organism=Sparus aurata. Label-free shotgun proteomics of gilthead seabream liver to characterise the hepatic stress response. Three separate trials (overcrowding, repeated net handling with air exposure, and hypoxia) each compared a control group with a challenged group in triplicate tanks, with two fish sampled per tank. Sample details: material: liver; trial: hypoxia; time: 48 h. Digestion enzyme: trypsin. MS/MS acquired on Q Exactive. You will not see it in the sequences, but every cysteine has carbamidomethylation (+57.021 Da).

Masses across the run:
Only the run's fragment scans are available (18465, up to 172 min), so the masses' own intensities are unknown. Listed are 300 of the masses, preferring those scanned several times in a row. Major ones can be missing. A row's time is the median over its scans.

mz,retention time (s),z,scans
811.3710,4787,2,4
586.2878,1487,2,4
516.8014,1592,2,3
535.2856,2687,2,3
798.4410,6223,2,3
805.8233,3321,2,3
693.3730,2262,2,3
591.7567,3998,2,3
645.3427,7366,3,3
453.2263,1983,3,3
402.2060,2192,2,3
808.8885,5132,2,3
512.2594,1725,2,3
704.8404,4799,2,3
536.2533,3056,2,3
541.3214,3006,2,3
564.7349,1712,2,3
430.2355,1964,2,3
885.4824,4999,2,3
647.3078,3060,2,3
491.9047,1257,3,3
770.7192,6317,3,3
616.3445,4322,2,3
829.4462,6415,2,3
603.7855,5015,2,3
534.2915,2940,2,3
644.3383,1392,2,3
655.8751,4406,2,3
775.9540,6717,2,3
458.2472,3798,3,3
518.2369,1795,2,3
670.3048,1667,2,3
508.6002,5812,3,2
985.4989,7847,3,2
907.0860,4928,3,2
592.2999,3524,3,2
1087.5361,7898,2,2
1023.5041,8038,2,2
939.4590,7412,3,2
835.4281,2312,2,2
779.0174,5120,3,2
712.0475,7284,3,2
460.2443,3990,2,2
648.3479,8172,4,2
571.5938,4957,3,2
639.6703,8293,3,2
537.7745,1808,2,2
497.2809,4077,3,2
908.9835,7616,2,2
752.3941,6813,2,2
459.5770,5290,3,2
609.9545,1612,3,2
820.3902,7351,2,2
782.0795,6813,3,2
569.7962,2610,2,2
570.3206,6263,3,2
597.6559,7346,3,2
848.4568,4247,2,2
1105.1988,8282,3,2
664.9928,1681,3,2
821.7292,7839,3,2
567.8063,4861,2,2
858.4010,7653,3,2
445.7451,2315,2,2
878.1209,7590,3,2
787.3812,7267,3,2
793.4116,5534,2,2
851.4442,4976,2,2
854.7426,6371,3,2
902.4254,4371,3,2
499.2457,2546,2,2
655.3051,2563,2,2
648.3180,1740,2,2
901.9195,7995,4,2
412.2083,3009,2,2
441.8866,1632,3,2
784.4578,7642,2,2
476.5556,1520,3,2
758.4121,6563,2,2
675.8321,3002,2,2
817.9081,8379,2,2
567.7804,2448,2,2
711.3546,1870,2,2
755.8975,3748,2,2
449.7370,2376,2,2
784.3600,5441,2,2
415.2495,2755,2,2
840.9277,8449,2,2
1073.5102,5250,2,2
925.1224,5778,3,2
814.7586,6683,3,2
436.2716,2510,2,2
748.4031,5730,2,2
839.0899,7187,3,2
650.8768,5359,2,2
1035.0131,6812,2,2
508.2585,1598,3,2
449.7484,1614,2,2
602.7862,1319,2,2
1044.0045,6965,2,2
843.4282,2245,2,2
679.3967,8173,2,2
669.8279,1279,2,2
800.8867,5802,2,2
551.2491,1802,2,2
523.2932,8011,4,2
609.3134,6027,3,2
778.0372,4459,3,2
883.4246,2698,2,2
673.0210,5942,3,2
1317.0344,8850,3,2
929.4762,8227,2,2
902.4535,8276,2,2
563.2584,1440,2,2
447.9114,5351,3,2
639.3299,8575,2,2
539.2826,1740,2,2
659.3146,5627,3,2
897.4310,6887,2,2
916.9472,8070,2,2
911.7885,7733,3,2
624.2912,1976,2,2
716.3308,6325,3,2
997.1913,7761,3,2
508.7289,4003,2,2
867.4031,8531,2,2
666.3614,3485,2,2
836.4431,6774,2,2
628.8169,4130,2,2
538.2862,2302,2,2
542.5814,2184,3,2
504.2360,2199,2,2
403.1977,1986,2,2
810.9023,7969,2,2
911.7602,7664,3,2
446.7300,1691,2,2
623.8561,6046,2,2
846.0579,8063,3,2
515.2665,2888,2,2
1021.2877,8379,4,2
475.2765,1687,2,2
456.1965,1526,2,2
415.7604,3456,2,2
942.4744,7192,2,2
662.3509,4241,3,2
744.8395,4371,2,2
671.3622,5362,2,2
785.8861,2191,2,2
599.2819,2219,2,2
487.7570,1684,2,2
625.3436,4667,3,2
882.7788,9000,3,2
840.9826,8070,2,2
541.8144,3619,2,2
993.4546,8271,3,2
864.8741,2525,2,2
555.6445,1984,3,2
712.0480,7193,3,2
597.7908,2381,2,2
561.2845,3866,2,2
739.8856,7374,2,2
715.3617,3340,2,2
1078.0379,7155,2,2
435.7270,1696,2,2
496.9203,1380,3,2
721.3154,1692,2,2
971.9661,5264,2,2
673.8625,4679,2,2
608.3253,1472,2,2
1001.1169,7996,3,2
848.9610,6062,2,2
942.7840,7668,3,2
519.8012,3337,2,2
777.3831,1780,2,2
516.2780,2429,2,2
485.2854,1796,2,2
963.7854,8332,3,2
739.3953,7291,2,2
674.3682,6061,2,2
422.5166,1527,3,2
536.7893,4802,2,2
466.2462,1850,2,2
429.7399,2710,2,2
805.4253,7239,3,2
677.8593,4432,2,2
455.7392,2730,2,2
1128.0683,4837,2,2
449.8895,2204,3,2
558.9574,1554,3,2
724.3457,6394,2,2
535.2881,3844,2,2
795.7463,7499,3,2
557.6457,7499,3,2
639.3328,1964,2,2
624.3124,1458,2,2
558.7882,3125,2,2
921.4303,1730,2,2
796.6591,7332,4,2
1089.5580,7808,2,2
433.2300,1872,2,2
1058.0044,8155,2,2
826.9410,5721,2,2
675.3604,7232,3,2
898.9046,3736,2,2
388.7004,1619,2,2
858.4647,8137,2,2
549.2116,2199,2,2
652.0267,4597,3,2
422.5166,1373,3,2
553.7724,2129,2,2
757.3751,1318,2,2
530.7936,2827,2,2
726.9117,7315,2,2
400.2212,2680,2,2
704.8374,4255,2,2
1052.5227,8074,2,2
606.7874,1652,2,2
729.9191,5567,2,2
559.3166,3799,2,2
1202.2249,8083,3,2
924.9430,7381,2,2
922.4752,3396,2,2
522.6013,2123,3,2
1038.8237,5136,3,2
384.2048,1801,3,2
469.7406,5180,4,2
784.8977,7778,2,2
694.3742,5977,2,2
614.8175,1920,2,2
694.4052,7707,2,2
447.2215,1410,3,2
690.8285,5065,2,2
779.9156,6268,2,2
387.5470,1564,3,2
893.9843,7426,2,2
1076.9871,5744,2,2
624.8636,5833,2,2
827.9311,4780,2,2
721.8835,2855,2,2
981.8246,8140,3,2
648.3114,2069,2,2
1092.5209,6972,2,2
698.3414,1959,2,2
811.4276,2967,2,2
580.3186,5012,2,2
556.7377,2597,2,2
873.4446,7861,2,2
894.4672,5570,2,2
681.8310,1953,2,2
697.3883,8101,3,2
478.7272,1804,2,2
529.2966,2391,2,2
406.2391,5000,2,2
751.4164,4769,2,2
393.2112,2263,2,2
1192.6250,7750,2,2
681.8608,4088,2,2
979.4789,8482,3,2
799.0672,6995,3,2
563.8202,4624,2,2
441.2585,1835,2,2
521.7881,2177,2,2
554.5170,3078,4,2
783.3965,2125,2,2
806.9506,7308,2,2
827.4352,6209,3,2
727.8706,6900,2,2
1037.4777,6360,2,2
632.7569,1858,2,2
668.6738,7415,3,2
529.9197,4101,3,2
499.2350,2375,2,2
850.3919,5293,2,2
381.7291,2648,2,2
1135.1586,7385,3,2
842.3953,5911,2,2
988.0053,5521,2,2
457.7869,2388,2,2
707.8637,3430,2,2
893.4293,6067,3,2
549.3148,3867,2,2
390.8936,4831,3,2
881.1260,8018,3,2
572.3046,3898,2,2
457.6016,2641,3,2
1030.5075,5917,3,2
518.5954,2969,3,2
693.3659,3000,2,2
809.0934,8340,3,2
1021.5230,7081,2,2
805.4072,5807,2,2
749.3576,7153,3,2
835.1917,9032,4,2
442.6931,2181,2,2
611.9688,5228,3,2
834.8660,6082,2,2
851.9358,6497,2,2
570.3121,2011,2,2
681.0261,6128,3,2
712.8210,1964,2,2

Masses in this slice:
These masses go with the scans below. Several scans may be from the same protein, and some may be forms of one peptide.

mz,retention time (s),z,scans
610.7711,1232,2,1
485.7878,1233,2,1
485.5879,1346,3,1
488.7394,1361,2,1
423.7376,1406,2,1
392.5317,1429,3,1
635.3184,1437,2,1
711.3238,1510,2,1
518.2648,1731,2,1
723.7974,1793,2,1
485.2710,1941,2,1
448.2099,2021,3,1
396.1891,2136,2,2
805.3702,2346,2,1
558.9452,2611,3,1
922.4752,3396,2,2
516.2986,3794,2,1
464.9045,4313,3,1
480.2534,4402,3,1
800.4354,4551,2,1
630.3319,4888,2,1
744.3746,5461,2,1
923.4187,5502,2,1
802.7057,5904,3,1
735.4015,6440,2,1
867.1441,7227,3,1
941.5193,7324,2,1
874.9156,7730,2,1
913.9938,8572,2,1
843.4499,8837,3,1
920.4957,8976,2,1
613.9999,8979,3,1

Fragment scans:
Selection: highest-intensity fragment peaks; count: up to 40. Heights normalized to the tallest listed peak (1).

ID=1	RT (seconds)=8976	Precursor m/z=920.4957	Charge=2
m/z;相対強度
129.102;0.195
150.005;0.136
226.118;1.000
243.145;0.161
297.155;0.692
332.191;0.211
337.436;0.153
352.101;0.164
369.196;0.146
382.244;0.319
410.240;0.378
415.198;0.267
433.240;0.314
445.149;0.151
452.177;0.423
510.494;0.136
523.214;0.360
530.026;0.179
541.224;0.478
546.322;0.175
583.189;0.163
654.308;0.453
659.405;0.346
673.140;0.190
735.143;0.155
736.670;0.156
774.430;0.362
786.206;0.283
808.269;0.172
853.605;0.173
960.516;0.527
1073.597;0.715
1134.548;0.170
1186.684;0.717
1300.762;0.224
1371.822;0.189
Candidate sequences:
* EDPQAIIIWDILTGQK, secure
Peak assignments: [(129.102, "y1-H2O+"), (226.118, "int. PQ"), (297.155, "int. PQA"), (332.191, "y3+"), (410.240, "int. PQAI"), (415.198, "int. IWD"), (433.240, "y4+"), (452.177, "b4-H2O+"), (523.214, "b5-H2O+"), (541.224, "b5+"), (546.322, "y5+"), (654.308, "b6+"), (659.405, "y6+"), (774.430, "y7+"), (960.516, "y8+"), (1073.597, "y9+"), (1186.684, "y10+")]

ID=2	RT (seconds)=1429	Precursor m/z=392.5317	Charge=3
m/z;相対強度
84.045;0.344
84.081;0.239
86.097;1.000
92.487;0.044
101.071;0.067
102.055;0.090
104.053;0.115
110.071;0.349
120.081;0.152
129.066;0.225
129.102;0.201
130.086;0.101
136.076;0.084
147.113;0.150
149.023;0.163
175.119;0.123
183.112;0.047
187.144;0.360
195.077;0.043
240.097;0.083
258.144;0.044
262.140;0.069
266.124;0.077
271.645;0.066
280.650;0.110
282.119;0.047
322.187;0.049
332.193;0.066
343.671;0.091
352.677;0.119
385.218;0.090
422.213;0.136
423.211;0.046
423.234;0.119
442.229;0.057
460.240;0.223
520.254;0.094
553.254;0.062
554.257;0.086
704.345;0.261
Candidate sequences:
* EQTISGHTFR, secure
Peak assignments: [(84.045, "immonium E-H2O"), (86.097, "immonium L/I"), (101.071, "immonium Q"), (102.055, "a1+"), (110.071, "immonium H"), (120.081, "immonium F"), (175.119, "y1+"), (240.097, "b2-H2O+"), (258.144, "int. ISG"), (271.645, "y4-H2O++"), (280.650, "y4++"), (282.119, "int. SGH"), (322.187, "y2+"), (343.671, "y6-H2O++"), (352.677, "y6++"), (423.234, "y3+"), (704.345, "y6+")]

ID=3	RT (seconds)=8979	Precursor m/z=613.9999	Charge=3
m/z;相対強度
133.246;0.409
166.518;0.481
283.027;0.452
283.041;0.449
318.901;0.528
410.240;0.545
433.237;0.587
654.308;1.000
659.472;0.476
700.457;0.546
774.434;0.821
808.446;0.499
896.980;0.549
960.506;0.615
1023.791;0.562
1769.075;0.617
The same neutral mass as scan 1, at another charge and at about the same time. The peaks in common include scan 1's b6+, y4+, y7+ and y8+.
Candidate sequences:
* EDPQAIIIWDILTGQK, probable
Peak assignments: [(410.240, "int. PQAI"), (433.237, "y4+"), (654.308, "b6+"), (774.434, "y7+"), (960.506, "y8+")]

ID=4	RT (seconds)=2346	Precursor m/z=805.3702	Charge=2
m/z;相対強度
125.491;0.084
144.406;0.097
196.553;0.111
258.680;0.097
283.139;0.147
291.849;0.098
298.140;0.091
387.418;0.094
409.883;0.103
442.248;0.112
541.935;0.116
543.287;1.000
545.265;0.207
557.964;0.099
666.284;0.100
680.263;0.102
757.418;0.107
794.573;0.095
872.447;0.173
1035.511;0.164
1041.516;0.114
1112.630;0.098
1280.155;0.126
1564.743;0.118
Candidate sequences:
* QSEETYDTIPGQNK, probable
Peak assignments: [(283.139, "int. PGQ"), (543.287, "y5+"), (757.418, "y7+"), (872.447, "y8+"), (1035.511, "y9+")]

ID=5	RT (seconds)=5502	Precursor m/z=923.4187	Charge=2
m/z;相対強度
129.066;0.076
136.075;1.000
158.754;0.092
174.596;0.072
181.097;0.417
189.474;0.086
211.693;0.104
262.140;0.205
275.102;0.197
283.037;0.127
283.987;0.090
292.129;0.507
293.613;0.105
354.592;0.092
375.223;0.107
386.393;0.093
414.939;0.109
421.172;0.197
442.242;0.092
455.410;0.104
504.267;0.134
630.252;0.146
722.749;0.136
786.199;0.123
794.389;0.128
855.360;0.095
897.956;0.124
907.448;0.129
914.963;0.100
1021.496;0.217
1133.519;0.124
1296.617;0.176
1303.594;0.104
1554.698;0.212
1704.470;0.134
Candidate sequences:
* YQEEFQNFQQELDK, secure
Peak assignments: [(136.075, "immonium Y"), (262.140, "y2+"), (275.102, "b2-NH3+"), (292.129, "b2+"), (375.223, "y3+"), (421.172, "b3+"), (504.267, "y4+"), (907.448, "y7+"), (1021.496, "y8+"), (1296.617, "y10+"), (1554.698, "y12+")]

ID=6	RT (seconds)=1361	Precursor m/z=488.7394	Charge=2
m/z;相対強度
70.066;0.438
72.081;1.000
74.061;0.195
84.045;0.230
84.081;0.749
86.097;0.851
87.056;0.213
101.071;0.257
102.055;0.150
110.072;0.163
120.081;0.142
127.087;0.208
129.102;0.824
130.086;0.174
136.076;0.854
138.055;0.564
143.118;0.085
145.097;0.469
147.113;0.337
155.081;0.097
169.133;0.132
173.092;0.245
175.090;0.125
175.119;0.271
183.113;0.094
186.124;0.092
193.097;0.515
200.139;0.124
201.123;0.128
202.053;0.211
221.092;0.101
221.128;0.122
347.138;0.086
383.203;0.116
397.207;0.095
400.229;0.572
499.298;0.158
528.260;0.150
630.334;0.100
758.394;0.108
Candidate sequences:
* AM[+15.9949]QMVPQR, secure
Peak assignments: [(70.066, "immonium P"), (72.081, "immonium V"), (84.045, "immonium Q-NH3"), (101.071, "immonium Q"), (155.081, "b2-CH4SO+"), (175.119, "y1+"), (347.138, "b3+"), (383.203, "y3-NH3+"), (400.229, "y3+"), (499.298, "y4+"), (630.334, "y5+"), (758.394, "y6+")]

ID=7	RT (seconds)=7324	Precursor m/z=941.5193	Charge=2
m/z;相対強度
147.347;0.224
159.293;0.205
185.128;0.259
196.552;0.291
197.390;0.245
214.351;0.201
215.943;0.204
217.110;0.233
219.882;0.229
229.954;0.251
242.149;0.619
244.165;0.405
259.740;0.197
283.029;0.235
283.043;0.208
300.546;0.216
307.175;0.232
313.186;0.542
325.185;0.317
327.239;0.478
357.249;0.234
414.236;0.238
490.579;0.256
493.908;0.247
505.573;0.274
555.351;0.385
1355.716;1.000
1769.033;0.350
Candidate sequences:
* IGAIATPDFIQEAPTLPK, probable
Peak assignments: [(242.149, "b3+"), (244.165, "y2+"), (313.186, "int. GAIA"), (357.249, "y3+"), (555.351, "y5+"), (1355.716, "y12+")]

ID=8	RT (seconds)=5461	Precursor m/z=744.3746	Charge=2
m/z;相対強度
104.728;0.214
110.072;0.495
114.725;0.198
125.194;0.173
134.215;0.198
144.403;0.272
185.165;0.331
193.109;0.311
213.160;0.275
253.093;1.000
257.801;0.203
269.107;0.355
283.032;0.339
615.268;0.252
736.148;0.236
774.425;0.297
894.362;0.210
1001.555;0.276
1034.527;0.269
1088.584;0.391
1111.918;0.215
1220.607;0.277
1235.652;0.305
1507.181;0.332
Candidate sequences:
* DHFSNLAVNAIMR, probable
Peak assignments: [(110.072, "immonium H"), (253.093, "b2+"), (774.425, "y7+"), (1001.555, "y9+"), (1088.584, "y10+"), (1235.652, "y11+")]

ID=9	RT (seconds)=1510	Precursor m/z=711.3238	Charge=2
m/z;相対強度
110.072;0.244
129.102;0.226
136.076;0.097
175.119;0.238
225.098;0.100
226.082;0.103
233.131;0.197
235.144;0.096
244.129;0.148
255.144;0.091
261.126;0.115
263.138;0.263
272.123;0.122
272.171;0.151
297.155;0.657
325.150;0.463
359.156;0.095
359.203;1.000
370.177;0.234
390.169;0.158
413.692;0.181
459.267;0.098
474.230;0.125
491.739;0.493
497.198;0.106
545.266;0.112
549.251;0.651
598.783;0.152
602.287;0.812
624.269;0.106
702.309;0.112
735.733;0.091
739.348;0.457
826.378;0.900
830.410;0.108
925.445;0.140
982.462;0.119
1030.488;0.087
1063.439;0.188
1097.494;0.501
Candidate sequences: no peptide assigned

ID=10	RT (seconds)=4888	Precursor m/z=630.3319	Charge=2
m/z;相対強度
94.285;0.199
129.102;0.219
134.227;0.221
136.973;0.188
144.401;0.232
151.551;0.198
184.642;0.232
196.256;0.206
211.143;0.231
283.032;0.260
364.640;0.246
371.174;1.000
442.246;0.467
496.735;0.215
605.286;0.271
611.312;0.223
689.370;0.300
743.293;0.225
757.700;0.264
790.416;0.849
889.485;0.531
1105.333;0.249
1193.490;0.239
Candidate sequences:
* CPIVTAAVWSR, probable
Peak assignments: [(371.174, "b3+"), (689.370, "y6+"), (790.416, "y7+"), (889.485, "y8+")]

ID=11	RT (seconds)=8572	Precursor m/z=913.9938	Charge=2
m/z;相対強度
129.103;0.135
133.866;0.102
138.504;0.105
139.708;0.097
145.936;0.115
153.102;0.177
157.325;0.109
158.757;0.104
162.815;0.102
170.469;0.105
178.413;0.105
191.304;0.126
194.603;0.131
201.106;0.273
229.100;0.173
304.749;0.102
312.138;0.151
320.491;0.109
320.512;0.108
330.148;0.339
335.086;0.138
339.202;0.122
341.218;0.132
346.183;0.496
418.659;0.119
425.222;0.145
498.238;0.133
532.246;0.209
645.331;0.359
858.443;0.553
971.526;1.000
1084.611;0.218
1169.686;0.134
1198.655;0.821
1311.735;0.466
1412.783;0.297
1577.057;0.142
Candidate sequences:
* VSPMTINLINVLADNGR, secure
Peak assignments: [(201.106, "int. PM-CO"), (229.100, "int. PM"), (312.138, "int. PMT-H2O"), (330.148, "int. PMT"), (341.218, "int. INL"), (346.183, "y3+"), (498.238, "b5-H2O+"), (532.246, "y5+"), (645.331, "y6+"), (858.443, "y8+"), (971.526, "y9+"), (1084.611, "y10+"), (1198.655, "y11+"), (1311.735, "y12+"), (1412.783, "y13+")]

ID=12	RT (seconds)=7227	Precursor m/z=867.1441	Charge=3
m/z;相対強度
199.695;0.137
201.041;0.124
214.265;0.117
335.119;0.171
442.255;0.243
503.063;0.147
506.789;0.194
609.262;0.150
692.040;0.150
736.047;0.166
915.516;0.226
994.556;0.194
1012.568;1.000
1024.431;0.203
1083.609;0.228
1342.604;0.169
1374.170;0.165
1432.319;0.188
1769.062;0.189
Candidate sequences: not identified

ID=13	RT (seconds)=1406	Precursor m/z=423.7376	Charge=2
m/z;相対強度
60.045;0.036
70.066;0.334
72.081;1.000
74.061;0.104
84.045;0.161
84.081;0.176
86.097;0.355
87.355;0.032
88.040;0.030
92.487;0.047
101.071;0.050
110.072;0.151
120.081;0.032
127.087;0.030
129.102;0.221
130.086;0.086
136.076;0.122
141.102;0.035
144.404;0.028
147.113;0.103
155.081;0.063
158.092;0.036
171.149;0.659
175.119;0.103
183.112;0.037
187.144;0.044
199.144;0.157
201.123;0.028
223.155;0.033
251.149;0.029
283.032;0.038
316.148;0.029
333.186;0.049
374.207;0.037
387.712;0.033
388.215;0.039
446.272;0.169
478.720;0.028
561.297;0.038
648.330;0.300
Candidate sequences:
* VVSDLASR, secure
Peak assignments: [(60.045, "immonium S"), (72.081, "immonium V"), (86.097, "immonium L/I"), (88.040, "immonium D"), (158.092, "y1-NH3+"), (171.149, "a2+"), (175.119, "y1+"), (199.144, "b2+"), (316.148, "int. SDL"), (333.186, "y3+"), (374.207, "y7++"), (446.272, "y4+"), (561.297, "y5+"), (648.330, "y6+")]

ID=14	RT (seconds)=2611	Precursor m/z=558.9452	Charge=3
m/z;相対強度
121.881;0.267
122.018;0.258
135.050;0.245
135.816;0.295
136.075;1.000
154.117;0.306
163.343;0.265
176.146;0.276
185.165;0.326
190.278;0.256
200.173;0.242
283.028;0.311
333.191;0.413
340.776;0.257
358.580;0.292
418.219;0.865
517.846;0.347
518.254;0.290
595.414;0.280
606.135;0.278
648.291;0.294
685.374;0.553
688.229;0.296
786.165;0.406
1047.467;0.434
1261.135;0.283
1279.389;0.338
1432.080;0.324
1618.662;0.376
Candidate sequences:
* RFNPIGVENTEENR, probable
Peak assignments: [(418.219, "b3+"), (648.291, "y5+"), (685.374, "b6+"), (1047.467, "y9+")]

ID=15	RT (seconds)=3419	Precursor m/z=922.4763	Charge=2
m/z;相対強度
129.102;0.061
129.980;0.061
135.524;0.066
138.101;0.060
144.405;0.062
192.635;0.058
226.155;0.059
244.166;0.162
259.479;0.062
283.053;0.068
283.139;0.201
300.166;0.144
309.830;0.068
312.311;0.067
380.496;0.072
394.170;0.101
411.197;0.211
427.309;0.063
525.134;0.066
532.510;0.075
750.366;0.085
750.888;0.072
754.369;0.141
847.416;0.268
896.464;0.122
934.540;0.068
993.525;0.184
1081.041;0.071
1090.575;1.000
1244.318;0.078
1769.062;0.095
Candidate sequences:
* LTEPGQQPPPPESEIPK, probable
Peak assignments: [(129.102, "y1-H2O+"), (226.155, "y2-H2O+"), (244.166, "y2+"), (283.139, "int. PGQ"), (411.197, "int. PGQQ"), (750.888, "y14++"), (754.369, "b7+"), (896.464, "y8+"), (993.525, "y9+"), (1090.575, "y10+")]

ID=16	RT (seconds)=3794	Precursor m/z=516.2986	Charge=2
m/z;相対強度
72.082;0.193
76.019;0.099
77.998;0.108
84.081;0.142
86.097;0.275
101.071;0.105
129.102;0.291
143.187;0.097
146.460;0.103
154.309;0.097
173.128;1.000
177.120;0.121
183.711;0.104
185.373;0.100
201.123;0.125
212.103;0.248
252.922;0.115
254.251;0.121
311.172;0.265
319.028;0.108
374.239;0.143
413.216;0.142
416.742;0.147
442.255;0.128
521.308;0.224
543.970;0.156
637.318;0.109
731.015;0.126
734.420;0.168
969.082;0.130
Candidate sequences:
* TVPNVFINK, favoured
Peak assignments: [(72.082, "immonium V"), (84.081, "immonium K-NH3"), (86.097, "immonium L/I"), (129.102, "y1-H2O+"), (173.128, "a2+"), (201.123, "b2+"), (212.103, "int. PN"), (311.172, "int. VPN"), (374.239, "y3+"), (521.308, "y4+"), (734.420, "y6+")]

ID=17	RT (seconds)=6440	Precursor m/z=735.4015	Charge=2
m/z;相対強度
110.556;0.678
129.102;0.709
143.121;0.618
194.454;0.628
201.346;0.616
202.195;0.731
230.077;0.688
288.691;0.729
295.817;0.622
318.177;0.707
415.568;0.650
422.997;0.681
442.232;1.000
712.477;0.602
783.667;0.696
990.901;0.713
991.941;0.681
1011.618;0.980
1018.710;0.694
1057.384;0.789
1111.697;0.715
Candidate sequences:
* DNQTPTLLGIVNGK, uncertain
Peak assignments: [(129.102, "y1-H2O+"), (230.077, "b2+"), (318.177, "y3+"), (1011.618, "y10+")]

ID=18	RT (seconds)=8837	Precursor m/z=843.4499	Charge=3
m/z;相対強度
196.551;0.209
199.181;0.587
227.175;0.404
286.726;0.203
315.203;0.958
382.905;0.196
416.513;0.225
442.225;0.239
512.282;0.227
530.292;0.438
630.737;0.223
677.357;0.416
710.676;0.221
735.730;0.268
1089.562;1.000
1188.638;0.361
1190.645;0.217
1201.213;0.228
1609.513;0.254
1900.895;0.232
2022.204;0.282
Candidate sequences:
* LLANDLDSSLANLVGNLQFGGTPAK, probable
Peak assignments: [(199.181, "a2+"), (227.175, "b2+"), (315.203, "y3+"), (512.282, "y6-H2O+"), (530.292, "y6+"), (677.357, "y7+"), (1089.562, "y11+"), (1188.638, "y12+")]

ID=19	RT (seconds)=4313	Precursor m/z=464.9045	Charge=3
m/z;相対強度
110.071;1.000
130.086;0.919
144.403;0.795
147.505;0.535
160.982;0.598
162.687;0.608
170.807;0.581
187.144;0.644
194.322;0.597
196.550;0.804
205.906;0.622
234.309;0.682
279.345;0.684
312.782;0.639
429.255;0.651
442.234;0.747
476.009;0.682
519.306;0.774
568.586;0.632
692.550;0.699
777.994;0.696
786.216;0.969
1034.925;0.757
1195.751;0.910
Candidate sequences:
* SLTLPQENFGSLS, uncertain
Peak assignments: none made

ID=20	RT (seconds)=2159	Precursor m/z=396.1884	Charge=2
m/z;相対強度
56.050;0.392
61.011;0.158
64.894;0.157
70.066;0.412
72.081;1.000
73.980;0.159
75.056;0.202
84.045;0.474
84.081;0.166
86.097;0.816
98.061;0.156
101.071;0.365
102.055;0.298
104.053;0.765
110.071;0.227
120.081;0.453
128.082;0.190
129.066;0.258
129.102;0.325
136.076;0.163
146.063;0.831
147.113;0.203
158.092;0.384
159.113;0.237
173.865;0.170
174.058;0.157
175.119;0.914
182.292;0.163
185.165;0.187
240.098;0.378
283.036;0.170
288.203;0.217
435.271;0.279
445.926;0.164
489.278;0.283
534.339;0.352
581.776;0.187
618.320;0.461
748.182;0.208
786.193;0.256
Candidate sequences: not identified

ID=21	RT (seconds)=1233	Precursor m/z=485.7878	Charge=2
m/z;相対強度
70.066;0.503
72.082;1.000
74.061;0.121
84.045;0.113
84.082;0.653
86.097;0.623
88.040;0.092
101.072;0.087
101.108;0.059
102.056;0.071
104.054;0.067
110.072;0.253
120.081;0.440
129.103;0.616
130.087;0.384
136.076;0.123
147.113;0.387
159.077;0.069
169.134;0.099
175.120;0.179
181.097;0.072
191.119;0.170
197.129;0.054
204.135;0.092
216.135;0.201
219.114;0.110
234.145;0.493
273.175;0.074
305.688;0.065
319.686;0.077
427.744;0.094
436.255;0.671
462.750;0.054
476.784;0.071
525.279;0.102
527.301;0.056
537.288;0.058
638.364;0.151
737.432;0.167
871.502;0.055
Candidate sequences:
* VPGRDIVSK, secure
Peak assignments: [(70.066, "immonium P"), (72.082, "immonium V"), (84.082, "immonium K-NH3"), (86.097, "immonium L/I"), (88.040, "immonium D"), (101.108, "immonium K"), (129.103, "y1-H2O+"), (130.087, "y1-NH3+"), (147.113, "y1+"), (169.134, "a2+"), (197.129, "b2+"), (216.135, "y2-H2O+"), (234.145, "y2+"), (319.686, "b6++"), (427.744, "y8-NH3++"), (436.255, "y8++"), (476.784, "precursor-H2O++"), (525.279, "b5+"), (638.364, "b6+"), (737.432, "b7+"), (871.502, "y8+")]

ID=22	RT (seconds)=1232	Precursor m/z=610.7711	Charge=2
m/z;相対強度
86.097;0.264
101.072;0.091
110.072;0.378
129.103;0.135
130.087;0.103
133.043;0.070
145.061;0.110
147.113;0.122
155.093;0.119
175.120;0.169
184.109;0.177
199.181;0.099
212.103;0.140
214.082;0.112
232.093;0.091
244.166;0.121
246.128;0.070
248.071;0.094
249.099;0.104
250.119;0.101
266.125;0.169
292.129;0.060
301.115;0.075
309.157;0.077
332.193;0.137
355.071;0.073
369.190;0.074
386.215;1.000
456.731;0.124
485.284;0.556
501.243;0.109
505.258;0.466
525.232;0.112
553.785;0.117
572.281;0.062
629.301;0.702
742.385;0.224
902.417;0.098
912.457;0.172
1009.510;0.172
Candidate sequences:
* SGSSCIGADPNR, secure
Peak assignments: [(86.097, "immonium L/I"), (133.043, "immonium C(cam)"), (145.061, "b2+"), (175.120, "y1+"), (184.109, "int. PN-CO"), (212.103, "int. PN"), (214.082, "b3-H2O+"), (232.093, "b3+"), (248.071, "int. SC"), (301.115, "b4-H2O+"), (369.190, "y3-NH3+"), (386.215, "y3+"), (501.243, "y4+"), (572.281, "y5+"), (629.301, "y6+"), (742.385, "y7+"), (902.417, "y8+")]

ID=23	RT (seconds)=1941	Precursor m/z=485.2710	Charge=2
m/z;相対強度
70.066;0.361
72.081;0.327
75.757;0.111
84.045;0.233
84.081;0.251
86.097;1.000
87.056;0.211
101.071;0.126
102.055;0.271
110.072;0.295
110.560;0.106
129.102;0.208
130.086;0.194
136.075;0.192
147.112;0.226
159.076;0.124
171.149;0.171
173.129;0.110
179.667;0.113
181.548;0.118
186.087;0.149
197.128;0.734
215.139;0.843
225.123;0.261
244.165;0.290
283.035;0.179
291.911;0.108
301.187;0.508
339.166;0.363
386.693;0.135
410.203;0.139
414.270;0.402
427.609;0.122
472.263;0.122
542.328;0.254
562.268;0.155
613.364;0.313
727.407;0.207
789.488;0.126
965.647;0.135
Candidate sequences:
* ELNAQLGPK, secure
Peak assignments: [(70.066, "immonium P"), (84.045, "immonium E-H2O"), (84.081, "immonium K-NH3"), (86.097, "immonium L/I"), (87.056, "immonium N"), (101.071, "immonium Q"), (102.055, "a1+"), (129.102, "y1-H2O+"), (130.086, "y1-NH3+"), (147.112, "y1+"), (186.087, "int. NA"), (215.139, "a2+"), (225.123, "b2-H2O+"), (244.165, "y2+"), (301.187, "y3+"), (339.166, "b3-H2O+"), (410.203, "b4-H2O+"), (414.270, "y4+"), (542.328, "y5+"), (613.364, "y6+"), (727.407, "y7+")]

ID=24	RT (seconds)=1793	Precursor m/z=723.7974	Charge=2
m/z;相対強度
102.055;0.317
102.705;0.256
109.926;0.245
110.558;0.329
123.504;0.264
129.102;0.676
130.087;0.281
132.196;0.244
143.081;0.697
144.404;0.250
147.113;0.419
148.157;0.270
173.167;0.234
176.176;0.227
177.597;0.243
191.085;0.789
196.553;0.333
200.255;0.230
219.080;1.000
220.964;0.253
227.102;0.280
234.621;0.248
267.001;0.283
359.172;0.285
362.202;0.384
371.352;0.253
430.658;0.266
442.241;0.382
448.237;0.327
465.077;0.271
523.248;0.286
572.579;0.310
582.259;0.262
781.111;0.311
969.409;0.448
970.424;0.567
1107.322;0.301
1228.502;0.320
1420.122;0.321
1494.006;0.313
Candidate sequences:
* SMVCGEEEYSQK, probable
Peak assignments: [(102.055, "immonium E"), (129.102, "y1-H2O+"), (130.087, "y1-NH3+"), (147.113, "y1+"), (191.085, "a2+"), (219.080, "b2+"), (362.202, "y3+"), (969.409, "y8+"), (1228.502, "y10+")]

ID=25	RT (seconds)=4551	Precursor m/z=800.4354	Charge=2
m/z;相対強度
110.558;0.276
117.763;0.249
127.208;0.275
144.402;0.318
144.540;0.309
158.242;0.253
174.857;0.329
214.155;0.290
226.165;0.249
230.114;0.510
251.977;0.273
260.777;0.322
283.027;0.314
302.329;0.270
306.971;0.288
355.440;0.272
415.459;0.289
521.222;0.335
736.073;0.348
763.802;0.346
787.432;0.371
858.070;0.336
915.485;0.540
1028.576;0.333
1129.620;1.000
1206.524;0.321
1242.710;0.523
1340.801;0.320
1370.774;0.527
Candidate sequences:
* TQQITLQEQEIIR, secure
Peak assignments: [(230.114, "b2+"), (787.432, "y6+"), (915.485, "y7+"), (1028.576, "y8+"), (1129.620, "y9+"), (1242.710, "y10+"), (1370.774, "y11+")]

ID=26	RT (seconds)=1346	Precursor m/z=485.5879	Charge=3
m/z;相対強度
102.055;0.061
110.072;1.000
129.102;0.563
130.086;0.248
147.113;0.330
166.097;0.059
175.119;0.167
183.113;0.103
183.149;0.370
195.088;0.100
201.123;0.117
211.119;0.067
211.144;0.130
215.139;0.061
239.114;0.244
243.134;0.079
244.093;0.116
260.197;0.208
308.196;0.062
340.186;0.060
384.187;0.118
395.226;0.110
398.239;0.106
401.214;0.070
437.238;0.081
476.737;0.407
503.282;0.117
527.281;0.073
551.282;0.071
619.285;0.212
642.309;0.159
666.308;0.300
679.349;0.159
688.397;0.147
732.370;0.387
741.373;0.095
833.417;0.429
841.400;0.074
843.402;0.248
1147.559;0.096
Candidate sequences:
* PPIENDTGKNELK, secure
Peak assignments: [(102.055, "immonium E"), (129.102, "y1-H2O+"), (130.086, "y1-NH3+"), (147.113, "y1+"), (260.197, "y2+"), (308.196, "b3+"), (340.186, "int. PIE"), (395.226, "y7++"), (401.214, "int. TGKN"), (437.238, "b4+"), (476.737, "b9++"), (503.282, "y4+"), (551.282, "b5+"), (666.308, "b6+"), (679.349, "y12++"), (688.397, "y6+"), (1147.559, "y10+")]

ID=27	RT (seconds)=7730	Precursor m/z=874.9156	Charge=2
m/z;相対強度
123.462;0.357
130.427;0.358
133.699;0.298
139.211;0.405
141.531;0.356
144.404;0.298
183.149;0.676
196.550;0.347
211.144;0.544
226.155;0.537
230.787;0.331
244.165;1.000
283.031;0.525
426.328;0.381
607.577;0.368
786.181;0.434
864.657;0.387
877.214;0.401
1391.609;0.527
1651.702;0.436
Candidate sequences:
* LPFPSDDAMALMTDPK, uncertain
Peak assignments: [(183.149, "a2+"), (211.144, "b2+"), (226.155, "y2-H2O+"), (244.165, "y2+"), (1391.609, "y13+")]

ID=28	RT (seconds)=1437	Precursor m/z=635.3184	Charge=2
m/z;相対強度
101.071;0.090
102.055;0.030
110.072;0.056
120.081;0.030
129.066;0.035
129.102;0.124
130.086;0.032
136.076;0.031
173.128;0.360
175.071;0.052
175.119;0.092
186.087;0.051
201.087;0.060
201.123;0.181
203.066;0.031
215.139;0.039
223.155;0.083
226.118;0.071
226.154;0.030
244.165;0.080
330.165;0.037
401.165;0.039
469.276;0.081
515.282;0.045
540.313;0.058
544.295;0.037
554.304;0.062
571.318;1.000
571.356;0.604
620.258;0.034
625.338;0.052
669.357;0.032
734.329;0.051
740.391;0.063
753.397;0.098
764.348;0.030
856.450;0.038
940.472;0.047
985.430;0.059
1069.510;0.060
Candidate sequences:
* TVEAEAEAPQPK, secure
Peak assignments: [(101.071, "immonium Q"), (102.055, "immonium E"), (129.102, "y1-H2O+"), (130.086, "y1-NH3+"), (173.128, "a2+"), (201.123, "b2+"), (226.154, "y2-H2O+"), (244.165, "y2+"), (330.165, "b3+"), (401.165, "int. EAEA"), (469.276, "y4+"), (540.313, "y5+"), (669.357, "y6+"), (740.391, "y7+"), (940.472, "y9+"), (1069.510, "y10+")]

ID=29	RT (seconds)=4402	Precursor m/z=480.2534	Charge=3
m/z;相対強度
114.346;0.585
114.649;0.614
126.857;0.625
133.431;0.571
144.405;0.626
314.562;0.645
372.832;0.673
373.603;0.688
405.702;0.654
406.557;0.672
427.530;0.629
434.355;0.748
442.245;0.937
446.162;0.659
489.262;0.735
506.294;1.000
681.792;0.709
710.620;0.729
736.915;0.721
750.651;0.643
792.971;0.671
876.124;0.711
Candidate sequences: no reliable match

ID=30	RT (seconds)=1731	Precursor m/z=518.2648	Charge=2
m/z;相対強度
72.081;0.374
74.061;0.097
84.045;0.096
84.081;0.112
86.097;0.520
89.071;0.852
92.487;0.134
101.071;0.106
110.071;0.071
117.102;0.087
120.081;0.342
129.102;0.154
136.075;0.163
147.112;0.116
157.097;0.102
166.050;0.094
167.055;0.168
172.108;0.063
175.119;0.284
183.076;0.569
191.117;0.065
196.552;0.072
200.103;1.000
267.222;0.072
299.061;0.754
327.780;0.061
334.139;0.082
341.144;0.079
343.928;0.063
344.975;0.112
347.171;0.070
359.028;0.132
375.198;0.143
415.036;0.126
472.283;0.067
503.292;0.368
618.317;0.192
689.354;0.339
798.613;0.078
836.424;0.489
Candidate sequences:
* AQFADTVQR, secure
Peak assignments: [(72.081, "immonium V"), (74.061, "immonium T"), (84.045, "immonium Q-NH3"), (101.071, "immonium Q"), (120.081, "immonium F"), (172.108, "a2+"), (175.119, "y1+"), (183.076, "b2-NH3+"), (200.103, "b2+"), (334.139, "int. FAD"), (347.171, "b3+"), (503.292, "y4+"), (618.317, "y5+"), (689.354, "y6+"), (836.424, "y7+")]

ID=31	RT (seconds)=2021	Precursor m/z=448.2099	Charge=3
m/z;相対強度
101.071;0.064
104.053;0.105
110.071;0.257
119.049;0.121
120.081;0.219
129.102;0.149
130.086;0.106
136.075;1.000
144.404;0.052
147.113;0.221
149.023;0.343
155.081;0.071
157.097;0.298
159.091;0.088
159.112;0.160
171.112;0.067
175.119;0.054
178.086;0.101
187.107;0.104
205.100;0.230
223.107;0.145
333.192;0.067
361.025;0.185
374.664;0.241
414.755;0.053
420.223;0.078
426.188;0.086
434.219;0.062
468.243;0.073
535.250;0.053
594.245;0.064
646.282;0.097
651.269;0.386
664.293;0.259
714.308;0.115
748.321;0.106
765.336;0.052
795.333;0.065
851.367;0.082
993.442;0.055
Candidate sequences:
* YSVAAHMDGTYK, probable
Peak assignments: [(104.053, "immonium M"), (110.071, "immonium H"), (129.102, "y1-H2O+"), (130.086, "y1-NH3+"), (136.075, "immonium Y"), (147.113, "y1+"), (223.107, "a2+"), (426.188, "y7++"), (468.243, "y4+"), (714.308, "y6+"), (851.367, "y7+"), (993.442, "y9+")]

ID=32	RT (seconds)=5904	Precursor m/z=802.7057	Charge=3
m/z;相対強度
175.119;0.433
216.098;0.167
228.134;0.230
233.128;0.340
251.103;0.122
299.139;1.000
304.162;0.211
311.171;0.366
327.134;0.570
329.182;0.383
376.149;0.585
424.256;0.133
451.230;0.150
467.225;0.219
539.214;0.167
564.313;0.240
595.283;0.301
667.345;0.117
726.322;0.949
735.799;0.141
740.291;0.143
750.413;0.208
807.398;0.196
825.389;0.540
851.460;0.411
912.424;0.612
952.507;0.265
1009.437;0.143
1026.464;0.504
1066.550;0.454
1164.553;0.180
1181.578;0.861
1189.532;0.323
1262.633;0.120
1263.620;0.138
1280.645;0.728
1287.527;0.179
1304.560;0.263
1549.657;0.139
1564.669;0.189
Candidate sequences:
* INTLNQGTPYDYNSVMQYER, secure
Peak assignments: [(175.119, "y1+"), (216.098, "int. NT"), (228.134, "b2+"), (304.162, "y2+"), (311.171, "b3-H2O+"), (329.182, "b3+"), (376.149, "int. PYD"), (424.256, "b4-H2O+"), (467.225, "y3+"), (539.214, "int. PYDY"), (595.283, "y4+"), (667.345, "b6-NH3+"), (726.322, "y5+"), (740.291, "int. PYDYNS"), (825.389, "y6+"), (912.424, "y7+"), (1009.437, "y8-NH3+"), (1026.464, "y8+"), (1189.532, "y9+"), (1287.527, "y10-NH3+"), (1304.560, "y10+"), (1564.669, "y12+")]

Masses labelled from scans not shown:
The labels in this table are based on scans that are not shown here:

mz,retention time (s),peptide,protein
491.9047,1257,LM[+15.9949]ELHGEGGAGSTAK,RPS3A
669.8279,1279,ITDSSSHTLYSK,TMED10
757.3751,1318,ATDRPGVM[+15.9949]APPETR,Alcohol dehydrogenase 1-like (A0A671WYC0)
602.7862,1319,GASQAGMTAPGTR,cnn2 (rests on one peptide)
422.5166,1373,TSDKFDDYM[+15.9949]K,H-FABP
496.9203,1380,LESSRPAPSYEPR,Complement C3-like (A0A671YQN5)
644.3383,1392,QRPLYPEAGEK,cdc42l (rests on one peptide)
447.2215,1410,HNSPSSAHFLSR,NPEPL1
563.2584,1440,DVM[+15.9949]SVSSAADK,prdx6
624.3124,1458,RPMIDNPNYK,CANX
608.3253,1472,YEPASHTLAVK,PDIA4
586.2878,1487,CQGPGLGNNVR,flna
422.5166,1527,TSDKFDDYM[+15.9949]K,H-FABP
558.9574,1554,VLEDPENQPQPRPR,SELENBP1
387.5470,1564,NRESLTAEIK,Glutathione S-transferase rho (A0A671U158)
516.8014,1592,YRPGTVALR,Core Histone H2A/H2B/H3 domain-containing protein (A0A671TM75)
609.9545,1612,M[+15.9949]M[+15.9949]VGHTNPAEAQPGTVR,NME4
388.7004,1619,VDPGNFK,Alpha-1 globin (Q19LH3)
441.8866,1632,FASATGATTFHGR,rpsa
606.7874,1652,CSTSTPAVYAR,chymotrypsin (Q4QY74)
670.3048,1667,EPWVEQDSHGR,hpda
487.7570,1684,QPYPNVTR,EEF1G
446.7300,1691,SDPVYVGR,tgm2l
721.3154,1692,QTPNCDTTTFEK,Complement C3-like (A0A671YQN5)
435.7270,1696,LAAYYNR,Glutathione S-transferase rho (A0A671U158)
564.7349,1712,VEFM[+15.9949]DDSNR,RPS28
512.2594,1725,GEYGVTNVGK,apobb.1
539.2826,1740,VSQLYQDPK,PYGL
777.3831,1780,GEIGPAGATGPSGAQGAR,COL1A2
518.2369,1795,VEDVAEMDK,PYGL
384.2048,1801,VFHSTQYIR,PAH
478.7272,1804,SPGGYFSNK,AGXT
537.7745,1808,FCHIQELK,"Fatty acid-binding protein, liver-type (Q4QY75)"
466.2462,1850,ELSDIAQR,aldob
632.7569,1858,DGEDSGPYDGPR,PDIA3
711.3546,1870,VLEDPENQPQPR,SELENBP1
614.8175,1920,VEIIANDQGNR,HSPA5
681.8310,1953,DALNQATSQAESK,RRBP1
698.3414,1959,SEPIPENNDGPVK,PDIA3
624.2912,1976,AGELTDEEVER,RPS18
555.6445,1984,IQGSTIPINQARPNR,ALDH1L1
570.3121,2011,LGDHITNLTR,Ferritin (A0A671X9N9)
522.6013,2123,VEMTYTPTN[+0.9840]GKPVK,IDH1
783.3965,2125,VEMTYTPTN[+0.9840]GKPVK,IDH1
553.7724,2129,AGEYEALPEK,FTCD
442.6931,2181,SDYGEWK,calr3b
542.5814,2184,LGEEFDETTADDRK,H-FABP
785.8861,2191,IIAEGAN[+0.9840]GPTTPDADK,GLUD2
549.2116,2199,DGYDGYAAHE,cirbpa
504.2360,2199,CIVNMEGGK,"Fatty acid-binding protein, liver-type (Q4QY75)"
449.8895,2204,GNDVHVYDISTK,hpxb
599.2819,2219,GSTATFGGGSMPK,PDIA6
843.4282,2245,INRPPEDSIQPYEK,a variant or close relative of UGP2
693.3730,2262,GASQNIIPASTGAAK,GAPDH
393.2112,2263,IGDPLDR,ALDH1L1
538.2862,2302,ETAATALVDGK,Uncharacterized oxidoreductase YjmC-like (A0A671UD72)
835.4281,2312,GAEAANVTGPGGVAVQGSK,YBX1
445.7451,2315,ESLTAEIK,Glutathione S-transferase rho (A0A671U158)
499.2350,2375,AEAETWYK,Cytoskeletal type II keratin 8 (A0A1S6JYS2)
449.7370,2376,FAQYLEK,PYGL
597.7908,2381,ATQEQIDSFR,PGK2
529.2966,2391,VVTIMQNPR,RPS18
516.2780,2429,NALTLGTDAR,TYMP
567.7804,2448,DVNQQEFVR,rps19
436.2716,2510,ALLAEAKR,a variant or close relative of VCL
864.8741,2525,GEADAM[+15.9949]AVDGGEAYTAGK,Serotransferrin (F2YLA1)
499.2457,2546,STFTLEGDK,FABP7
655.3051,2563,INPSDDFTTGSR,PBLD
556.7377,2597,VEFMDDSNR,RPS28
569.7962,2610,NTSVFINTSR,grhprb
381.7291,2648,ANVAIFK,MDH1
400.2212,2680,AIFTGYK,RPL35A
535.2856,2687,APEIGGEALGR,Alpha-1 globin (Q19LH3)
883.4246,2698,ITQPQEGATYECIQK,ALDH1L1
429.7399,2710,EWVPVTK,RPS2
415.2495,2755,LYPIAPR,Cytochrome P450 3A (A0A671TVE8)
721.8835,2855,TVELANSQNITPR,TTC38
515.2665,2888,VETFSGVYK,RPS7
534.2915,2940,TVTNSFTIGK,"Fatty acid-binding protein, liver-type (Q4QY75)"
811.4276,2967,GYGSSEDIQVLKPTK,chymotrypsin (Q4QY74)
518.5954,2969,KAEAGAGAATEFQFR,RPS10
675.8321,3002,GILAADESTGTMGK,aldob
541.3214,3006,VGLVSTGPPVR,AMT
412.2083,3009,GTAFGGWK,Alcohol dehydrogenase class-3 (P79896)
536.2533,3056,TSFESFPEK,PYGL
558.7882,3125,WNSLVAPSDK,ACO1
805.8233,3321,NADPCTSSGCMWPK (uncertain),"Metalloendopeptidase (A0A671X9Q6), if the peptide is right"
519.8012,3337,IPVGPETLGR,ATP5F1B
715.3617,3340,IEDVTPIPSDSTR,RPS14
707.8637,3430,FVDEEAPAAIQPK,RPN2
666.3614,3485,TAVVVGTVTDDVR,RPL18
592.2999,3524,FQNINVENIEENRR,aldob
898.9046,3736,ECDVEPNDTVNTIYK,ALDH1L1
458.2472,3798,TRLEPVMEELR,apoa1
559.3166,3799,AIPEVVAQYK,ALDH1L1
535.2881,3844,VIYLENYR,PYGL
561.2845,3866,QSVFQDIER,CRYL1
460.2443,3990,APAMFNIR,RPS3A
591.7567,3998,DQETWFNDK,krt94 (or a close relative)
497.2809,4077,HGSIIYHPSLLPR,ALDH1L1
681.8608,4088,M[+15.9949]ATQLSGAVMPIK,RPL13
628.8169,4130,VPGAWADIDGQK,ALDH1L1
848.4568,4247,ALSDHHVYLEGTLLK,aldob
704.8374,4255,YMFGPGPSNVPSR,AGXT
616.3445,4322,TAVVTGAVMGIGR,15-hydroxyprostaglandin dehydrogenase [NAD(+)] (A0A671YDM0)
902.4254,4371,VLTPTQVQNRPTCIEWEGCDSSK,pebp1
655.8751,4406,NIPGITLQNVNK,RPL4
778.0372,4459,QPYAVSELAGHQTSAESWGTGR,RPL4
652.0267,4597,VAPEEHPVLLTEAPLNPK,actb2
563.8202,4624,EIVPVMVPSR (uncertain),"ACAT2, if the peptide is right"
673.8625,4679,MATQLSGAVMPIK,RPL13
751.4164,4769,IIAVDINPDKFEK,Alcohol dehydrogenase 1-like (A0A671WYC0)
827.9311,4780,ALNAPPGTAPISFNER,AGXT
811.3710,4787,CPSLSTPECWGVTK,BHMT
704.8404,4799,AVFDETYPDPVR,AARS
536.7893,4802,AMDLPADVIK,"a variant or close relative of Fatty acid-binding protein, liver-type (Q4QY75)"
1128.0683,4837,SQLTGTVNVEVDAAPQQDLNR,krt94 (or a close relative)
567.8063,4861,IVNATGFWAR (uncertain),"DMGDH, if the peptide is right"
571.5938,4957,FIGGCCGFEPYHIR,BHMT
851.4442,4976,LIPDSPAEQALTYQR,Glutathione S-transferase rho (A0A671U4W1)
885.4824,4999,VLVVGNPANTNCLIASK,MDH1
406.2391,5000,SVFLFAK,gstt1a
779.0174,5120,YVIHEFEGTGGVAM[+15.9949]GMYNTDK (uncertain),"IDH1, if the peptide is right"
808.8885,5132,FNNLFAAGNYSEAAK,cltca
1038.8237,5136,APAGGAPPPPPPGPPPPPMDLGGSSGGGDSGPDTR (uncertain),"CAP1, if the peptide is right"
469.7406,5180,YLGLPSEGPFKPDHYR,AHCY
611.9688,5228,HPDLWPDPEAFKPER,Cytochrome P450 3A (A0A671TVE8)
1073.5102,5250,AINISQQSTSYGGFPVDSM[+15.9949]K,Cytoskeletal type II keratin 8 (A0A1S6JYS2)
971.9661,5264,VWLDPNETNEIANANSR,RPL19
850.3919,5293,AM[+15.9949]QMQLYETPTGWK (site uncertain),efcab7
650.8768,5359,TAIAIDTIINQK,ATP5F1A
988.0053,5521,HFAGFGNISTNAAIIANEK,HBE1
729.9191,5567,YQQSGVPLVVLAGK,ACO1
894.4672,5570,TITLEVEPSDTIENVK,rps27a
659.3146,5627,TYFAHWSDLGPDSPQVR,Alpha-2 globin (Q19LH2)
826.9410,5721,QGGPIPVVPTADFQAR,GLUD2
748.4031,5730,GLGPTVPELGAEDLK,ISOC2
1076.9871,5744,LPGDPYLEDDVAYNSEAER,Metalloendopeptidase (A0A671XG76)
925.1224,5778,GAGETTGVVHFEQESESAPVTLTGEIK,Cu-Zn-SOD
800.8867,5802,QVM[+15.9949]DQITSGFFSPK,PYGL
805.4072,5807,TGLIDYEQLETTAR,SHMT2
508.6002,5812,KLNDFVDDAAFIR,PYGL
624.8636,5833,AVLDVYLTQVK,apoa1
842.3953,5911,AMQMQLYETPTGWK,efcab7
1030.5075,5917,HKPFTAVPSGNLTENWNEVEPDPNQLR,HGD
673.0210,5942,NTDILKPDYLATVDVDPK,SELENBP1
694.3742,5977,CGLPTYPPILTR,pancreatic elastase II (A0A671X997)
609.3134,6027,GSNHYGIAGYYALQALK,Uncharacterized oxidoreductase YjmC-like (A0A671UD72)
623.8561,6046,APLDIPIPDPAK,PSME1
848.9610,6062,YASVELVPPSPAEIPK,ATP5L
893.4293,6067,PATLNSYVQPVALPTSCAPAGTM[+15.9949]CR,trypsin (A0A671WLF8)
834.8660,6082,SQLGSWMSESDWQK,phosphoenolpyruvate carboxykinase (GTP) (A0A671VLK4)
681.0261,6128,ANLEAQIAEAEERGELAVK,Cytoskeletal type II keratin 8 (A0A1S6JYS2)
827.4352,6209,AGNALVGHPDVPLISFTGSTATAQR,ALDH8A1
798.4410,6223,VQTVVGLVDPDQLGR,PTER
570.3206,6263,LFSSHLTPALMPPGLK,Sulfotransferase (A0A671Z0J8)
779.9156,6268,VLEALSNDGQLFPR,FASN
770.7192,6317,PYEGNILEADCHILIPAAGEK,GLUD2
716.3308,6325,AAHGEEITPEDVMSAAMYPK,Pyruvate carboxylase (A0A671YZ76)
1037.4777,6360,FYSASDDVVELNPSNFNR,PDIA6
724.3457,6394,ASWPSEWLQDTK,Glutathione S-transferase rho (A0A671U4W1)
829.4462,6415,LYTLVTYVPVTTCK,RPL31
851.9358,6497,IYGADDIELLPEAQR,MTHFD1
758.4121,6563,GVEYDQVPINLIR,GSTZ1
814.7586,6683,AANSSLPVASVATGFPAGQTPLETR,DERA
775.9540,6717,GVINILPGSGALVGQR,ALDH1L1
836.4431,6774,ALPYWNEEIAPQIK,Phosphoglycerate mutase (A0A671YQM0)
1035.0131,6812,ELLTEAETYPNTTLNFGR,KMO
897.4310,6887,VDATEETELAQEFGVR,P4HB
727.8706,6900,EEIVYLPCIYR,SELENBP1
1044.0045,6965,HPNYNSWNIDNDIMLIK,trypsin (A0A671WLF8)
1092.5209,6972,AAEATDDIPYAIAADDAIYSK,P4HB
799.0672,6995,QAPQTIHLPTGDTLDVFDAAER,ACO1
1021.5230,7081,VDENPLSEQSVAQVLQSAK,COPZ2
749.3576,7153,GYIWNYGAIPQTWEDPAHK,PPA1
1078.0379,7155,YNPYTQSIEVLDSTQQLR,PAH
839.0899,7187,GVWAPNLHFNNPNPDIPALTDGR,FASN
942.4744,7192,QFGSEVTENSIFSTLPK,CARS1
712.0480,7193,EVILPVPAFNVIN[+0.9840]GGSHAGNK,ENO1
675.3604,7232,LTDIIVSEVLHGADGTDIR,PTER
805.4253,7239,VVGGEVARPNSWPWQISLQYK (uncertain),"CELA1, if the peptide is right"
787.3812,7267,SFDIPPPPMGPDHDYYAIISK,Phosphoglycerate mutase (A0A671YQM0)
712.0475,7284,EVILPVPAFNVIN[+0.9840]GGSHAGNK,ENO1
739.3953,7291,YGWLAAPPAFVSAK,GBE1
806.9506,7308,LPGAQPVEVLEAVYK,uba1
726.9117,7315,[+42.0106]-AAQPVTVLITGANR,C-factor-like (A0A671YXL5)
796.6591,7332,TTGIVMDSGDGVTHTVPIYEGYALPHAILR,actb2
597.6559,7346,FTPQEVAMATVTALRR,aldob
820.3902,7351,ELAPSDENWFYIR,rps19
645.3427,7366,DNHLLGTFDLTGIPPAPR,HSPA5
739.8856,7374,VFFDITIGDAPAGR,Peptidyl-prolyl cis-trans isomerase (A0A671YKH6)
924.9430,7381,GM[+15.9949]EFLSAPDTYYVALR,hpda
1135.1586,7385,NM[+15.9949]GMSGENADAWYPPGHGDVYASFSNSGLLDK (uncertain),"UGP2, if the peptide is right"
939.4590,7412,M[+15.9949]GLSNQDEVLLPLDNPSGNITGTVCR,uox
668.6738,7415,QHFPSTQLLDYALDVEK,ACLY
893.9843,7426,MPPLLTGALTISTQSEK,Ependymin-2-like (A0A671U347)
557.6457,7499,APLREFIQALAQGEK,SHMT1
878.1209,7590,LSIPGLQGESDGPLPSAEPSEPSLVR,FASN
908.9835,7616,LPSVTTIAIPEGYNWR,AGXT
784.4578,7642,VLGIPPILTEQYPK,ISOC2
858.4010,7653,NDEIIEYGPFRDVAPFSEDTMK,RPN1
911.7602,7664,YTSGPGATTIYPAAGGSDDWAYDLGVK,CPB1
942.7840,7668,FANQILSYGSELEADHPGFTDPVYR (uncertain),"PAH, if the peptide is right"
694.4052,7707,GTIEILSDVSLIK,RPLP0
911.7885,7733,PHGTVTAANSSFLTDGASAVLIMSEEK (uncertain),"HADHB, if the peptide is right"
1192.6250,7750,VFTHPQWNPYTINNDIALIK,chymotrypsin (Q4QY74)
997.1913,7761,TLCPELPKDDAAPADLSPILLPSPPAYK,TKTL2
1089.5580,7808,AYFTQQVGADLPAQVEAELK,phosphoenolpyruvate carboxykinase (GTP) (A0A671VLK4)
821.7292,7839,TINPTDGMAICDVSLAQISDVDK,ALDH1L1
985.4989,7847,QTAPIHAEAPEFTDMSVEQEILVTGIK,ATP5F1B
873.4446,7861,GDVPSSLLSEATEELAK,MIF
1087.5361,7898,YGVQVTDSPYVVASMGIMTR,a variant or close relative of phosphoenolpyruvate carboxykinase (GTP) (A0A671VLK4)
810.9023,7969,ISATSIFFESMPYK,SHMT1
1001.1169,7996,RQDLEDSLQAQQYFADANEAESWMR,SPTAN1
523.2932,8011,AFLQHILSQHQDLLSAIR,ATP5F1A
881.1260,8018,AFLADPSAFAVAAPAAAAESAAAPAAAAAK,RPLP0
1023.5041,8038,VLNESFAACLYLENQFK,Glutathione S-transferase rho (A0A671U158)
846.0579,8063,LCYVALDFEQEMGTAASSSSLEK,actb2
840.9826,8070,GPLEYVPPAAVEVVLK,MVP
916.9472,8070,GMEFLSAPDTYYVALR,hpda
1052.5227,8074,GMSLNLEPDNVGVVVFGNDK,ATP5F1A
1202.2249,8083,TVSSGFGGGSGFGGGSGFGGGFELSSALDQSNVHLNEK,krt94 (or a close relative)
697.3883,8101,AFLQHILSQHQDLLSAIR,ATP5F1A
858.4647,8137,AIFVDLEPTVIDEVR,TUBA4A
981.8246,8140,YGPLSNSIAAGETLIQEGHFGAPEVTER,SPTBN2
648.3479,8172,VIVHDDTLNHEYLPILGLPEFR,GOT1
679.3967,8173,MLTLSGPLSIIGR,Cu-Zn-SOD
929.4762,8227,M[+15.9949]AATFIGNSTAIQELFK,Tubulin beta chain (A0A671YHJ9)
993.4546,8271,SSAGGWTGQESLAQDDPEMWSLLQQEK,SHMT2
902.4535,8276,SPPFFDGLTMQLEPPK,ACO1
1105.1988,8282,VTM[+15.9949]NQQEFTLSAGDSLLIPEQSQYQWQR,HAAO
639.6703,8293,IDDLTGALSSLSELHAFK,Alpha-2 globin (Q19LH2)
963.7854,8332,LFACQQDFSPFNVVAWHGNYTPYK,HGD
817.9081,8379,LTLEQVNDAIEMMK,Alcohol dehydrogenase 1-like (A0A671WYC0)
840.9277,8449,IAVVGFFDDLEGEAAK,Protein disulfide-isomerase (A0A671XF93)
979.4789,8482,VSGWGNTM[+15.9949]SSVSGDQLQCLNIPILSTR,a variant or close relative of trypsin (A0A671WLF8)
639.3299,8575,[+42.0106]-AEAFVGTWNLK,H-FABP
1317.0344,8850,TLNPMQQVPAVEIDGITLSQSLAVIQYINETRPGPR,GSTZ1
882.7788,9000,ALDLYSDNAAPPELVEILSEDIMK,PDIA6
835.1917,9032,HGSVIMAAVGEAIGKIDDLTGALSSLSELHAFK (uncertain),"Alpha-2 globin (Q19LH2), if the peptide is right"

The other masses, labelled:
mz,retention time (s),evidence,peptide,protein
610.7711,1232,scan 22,SGSSCIGADPNR,CPB1
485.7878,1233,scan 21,VPGRDIVSK,HADHB
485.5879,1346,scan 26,PPIENDTGKNELK,TXNRD3
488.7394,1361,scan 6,AM[+15.9949]QMVPQR,ACTN4
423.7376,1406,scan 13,VVSDLASR,CCT2
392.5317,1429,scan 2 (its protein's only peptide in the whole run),EQTISGHTFR,SEPSECS (rests on one peptide)
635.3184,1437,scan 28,TVEAEAEAPQPK,ESYT1
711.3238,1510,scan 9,not assigned,-
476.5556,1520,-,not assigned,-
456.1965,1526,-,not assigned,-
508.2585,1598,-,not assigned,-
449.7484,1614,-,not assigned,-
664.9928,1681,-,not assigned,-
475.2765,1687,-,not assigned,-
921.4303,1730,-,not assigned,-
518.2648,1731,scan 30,AQFADTVQR,UFL1
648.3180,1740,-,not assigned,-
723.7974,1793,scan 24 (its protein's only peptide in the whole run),SMVCGEEEYSQK,TPM2 (rests on one peptide)
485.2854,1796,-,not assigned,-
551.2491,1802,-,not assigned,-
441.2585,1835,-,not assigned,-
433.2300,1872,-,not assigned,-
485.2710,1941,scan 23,ELNAQLGPK,N-acyl-aromatic-L-amino acid amidohydrolase (A0A671TVW0)
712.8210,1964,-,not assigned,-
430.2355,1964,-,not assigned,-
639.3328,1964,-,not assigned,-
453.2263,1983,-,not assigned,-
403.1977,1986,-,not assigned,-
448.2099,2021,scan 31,YSVAAHMDGTYK,TMED2
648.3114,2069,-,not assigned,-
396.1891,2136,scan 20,not assigned,-
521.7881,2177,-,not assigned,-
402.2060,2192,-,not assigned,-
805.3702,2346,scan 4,QSEETYDTIPGQNK,IPO5
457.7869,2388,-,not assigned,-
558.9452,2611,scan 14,RFNPIGVENTEENR,ALDOC
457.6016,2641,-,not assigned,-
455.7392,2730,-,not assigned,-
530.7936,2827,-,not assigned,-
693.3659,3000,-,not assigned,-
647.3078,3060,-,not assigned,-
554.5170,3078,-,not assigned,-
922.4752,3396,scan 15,LTEPGQQPPPPESEIPK,LMAN1
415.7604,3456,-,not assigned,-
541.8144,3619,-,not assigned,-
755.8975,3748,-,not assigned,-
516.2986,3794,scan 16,TVPNVFINK (uncertain),"TXNRD3, if the peptide is right"
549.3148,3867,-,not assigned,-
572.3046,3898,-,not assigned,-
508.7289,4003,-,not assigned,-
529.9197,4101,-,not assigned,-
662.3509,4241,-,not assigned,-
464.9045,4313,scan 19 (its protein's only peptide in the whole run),SLTLPQENFGSLS (uncertain),"CIDEC, if the peptide is right (rests on one peptide)"
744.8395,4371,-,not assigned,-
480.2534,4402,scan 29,not assigned,-
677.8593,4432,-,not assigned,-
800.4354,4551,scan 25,TQQITLQEQEIIR,FLOT1
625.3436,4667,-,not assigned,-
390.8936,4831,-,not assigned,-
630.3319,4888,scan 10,CPIVTAAVWSR,urad
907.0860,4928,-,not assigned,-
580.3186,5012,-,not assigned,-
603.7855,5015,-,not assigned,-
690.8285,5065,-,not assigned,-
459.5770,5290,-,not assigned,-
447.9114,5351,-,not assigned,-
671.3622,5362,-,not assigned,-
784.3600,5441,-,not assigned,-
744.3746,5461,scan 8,DHFSNLAVNAIMR,CCT2
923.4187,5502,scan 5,YQEEFQNFQQELDK,LMAN1
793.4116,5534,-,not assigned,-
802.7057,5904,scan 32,INTLNQGTPYDYNSVMQYER,Metalloendopeptidase (A0A671UHR6)
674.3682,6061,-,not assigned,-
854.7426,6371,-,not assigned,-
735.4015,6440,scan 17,DNQTPTLLGIVNGK (uncertain),"AGPAT3, if the peptide is right"
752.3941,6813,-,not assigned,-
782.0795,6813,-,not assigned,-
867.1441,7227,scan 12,not assigned,-
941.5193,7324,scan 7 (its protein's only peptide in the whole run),IGAIATPDFIQEAPTLPK,ACSS2 (rests on one peptide)
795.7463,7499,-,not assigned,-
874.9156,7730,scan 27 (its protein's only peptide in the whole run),LPFPSDDAMALMTDPK (uncertain),"Uncharacterized protein (A0ACD6B6X9), if the peptide is right (rests on one peptide)"
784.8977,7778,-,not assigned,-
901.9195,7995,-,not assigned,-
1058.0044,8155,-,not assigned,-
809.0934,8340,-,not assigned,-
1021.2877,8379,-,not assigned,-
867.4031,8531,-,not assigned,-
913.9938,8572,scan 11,VSPMTINLINVLADNGR,ATP5O
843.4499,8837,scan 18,LLANDLDSSLANLVGNLQFGGTPAK,si:ch211-200p22.4
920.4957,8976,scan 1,EDPQAIIIWDILTGQK,EIF3B
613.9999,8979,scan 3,EDPQAIIIWDILTGQK,EIF3B

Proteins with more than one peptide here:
- Scans 5 and 15: 2 peptides of Lectin, mannose-binding, 1 (LMAN1, A0A671VHL7). These scans cover residues 269-285 and 291-304 of its 515 residues.
- Scans 8 and 13: 2 peptides of T-complex protein 1 subunit beta (CCT2, A0A671W8P1). These scans cover residues 177-189 and 420-427 of its 535 residues.